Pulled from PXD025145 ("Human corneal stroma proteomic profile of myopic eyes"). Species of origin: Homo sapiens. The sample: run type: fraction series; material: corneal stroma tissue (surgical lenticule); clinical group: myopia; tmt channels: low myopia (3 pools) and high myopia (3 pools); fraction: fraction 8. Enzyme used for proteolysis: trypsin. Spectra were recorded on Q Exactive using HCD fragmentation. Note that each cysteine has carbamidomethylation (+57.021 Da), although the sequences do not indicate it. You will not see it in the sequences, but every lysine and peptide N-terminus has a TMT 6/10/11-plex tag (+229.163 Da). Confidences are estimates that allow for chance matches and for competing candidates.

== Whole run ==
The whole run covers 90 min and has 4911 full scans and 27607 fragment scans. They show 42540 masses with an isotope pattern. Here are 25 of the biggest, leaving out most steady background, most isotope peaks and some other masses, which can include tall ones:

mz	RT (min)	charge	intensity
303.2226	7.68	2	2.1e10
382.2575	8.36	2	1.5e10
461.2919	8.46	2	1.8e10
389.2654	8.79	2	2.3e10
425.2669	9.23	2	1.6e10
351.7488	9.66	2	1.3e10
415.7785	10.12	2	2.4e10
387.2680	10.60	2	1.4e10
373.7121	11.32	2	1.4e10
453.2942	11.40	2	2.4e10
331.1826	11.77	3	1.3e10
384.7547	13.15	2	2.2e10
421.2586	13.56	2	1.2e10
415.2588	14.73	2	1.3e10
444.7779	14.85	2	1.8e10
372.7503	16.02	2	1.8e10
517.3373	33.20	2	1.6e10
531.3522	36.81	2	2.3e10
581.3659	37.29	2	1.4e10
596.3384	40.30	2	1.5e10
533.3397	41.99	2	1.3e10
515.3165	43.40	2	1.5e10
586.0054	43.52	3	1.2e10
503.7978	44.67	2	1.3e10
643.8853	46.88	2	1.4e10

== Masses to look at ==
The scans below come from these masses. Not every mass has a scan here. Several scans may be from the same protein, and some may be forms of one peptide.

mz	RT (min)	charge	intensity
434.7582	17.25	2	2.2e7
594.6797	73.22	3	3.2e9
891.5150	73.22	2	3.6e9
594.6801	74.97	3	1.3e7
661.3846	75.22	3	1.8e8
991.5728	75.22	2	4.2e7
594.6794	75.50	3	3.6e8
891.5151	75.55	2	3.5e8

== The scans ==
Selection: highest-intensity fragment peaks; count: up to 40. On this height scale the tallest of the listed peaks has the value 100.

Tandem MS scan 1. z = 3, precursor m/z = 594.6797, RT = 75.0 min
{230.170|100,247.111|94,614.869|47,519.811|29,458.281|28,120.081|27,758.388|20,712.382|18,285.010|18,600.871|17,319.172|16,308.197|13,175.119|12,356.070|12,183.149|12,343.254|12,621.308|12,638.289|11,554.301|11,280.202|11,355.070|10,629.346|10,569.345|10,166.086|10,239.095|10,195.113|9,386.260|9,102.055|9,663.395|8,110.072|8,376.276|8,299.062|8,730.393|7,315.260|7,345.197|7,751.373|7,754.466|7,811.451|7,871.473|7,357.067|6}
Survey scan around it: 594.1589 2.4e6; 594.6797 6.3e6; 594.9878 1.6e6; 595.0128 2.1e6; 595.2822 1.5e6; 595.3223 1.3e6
Suggested sequence: LDGNEIKPPIPM (99%)
Protein: Keratocan (KERA, O60938)
Matched peaks:
- Imm-E, 102.06
- whole tag, 230.17
- y2, 247.11
- int. PPI, 308.20
- a1, 315.26
- b1, 343.25
- b2, 458.28
- y5, 554.30
- b7 2+, 614.87
- b4, 629.35
- b8 2+, 663.40
- a5, 730.39
- b5, 758.39
- b6, 871.47

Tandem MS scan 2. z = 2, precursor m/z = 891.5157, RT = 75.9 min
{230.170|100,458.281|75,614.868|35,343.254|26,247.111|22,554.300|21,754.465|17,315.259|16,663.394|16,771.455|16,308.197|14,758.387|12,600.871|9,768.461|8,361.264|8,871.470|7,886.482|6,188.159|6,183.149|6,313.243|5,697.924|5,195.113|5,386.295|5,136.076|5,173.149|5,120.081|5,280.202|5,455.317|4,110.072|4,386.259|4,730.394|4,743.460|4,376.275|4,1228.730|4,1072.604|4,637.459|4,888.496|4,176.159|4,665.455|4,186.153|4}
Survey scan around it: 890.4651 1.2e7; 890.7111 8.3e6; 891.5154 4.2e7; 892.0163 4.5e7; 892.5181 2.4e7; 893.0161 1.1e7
Same neutral mass as scan 1, in a different charge state. Recurring here: that scan's b1, b2, b5, b6, b7 2+, b8 2+, y2 and y5.
Suggested sequence: LDGNEIKPPIPM (99%)
Protein: Keratocan (KERA, O60938)
Matched peaks:
- int. PP, 195.11
- whole tag, 230.17
- y2, 247.11
- int. PPI, 308.20
- a1, 315.26
- b1, 343.25
- int. KP, 455.32
- b2, 458.28
- y5, 554.30
- b7 2+, 614.87
- b8 2+, 663.39
- int. IKPP, 665.46
- a5, 730.39
- b5, 758.39
- b10 2+, 768.46
- b6, 871.47
- b7, 1228.73

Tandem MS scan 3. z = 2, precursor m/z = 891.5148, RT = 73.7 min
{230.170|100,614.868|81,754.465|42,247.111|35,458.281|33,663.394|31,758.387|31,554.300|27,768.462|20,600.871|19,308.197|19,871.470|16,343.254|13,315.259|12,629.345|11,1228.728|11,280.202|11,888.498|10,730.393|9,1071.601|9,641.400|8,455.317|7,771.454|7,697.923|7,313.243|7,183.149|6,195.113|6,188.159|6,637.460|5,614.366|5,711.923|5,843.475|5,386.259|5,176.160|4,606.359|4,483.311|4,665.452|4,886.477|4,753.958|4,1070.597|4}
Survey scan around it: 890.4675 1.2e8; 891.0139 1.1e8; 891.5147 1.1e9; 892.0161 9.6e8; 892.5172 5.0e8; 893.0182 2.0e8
Same precursor as scan 2, but 2 min earlier. Shared peaks include that scan's b5, b6, b7, b7 2+, b8 2+, b10 2+, y2 and y5.
Suggested sequence: LDGNEIKPPIPM (99%)
Protein: Keratocan (KERA, O60938)
Matched peaks:
- int. PP, 195.11
- whole tag, 230.17
- y2, 247.11
- int. PPI, 308.20
- a1, 315.26
- b1, 343.25
- int. KP, 455.32
- b2, 458.28
- y5, 554.30
- b7-NH3 2+, 606.36
- b7 2+, 614.87
- b4, 629.35
- b8 2+, 663.39
- int. IKPP, 665.45
- b9 2+, 711.92
- a5, 730.39
- b5, 758.39
- b10 2+, 768.46
- a6, 843.48
- b6, 871.47
- b7, 1228.73

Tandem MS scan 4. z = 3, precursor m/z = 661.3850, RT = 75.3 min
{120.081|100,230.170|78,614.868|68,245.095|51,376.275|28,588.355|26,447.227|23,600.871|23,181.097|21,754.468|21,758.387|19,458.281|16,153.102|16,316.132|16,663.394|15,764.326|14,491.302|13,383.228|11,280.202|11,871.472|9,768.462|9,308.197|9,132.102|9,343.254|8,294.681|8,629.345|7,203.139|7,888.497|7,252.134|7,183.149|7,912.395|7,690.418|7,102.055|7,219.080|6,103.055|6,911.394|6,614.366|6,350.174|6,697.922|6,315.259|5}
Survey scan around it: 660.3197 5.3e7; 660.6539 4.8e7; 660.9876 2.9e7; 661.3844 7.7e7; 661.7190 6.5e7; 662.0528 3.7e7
Compared with scan 1, the neutral mass is about 200.12 Da heavier. Shared peaks include that scan's b1, b2, b4, b5, b6, b7 2+ and b8 2+. Shifted by that mass: scan 1's y2 to 447.23 (y4 here).
Suggested sequence: LDGNEIKPPIPM(ox)AL (85%); or LDGNEIKPPIP(ox)MAL (15%)
The doubt is over which residue is modified.
Protein: Keratocan (KERA, O60938)
Matched peaks for the leading candidate:
- Imm-E, 102.06
- y1, 132.10
- y2, 203.14
- whole tag, 230.17
- int. PPI, 308.20
- a1, 315.26
- int. PM(ox)A, 316.13
- b1, 343.25
- y3, 350.17
- y4-CH4SO, 383.23
- y4, 447.23
- b2, 458.28
- b7 2+, 614.87
- b4, 629.35
- b8 2+, 663.39
- y7-CH4SO, 690.42
- b5, 758.39
- b10 2+, 768.46
- b6, 871.47

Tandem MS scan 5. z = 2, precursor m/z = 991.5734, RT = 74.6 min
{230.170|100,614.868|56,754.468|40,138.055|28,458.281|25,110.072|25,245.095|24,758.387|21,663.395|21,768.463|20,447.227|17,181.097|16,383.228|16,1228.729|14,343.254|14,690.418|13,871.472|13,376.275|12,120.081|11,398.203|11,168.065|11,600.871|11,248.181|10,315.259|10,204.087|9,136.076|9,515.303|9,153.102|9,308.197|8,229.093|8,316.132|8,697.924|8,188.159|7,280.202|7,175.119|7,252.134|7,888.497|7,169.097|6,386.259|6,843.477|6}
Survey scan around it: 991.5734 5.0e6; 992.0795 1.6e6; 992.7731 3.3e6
The same neutral mass as scan 4, at another charge. The peaks in common include that scan's b1, b2, b5, b6, b7 2+, b8 2+, b10 2+ and y4.
Suggested sequence: LDGNEIKPPIPM(ox)AL (80%); or LDGNEIKPPIP(ox)MAL (15%)
The doubt is over which residue is modified.
Protein: Keratocan (KERA, O60938)
Matched peaks for the leading candidate:
- whole tag, 230.17
- int. PPI, 308.20
- a1, 315.26
- int. PM(ox)A, 316.13
- b1, 343.25
- y4-CH4SO, 383.23
- y4, 447.23
- b2, 458.28
- b3, 515.30
- b7 2+, 614.87
- b8 2+, 663.40
- y7-CH4SO, 690.42
- b5, 758.39
- b10 2+, 768.46
- a6, 843.48
- b6, 871.47
- b7, 1228.73

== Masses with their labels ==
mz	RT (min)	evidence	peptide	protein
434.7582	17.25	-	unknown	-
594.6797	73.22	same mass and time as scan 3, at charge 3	LDGNEIKPPIPM	KERA
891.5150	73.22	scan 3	LDGNEIKPPIPM	KERA
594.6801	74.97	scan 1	LDGNEIKPPIPM	KERA
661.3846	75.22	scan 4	LDGNEIKPPIPM(ox)AL (site uncertain)	KERA
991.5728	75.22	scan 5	LDGNEIKPPIPM(ox)AL (site uncertain)	KERA
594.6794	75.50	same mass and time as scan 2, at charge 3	LDGNEIKPPIPM	KERA
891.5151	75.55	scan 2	LDGNEIKPPIPM	KERA

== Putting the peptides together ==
- Scans 1, 2, 3, 4 and 5: 2 peptides of Keratocan (KERA, O60938). These scans cover residues 327-340 of its 352 residues.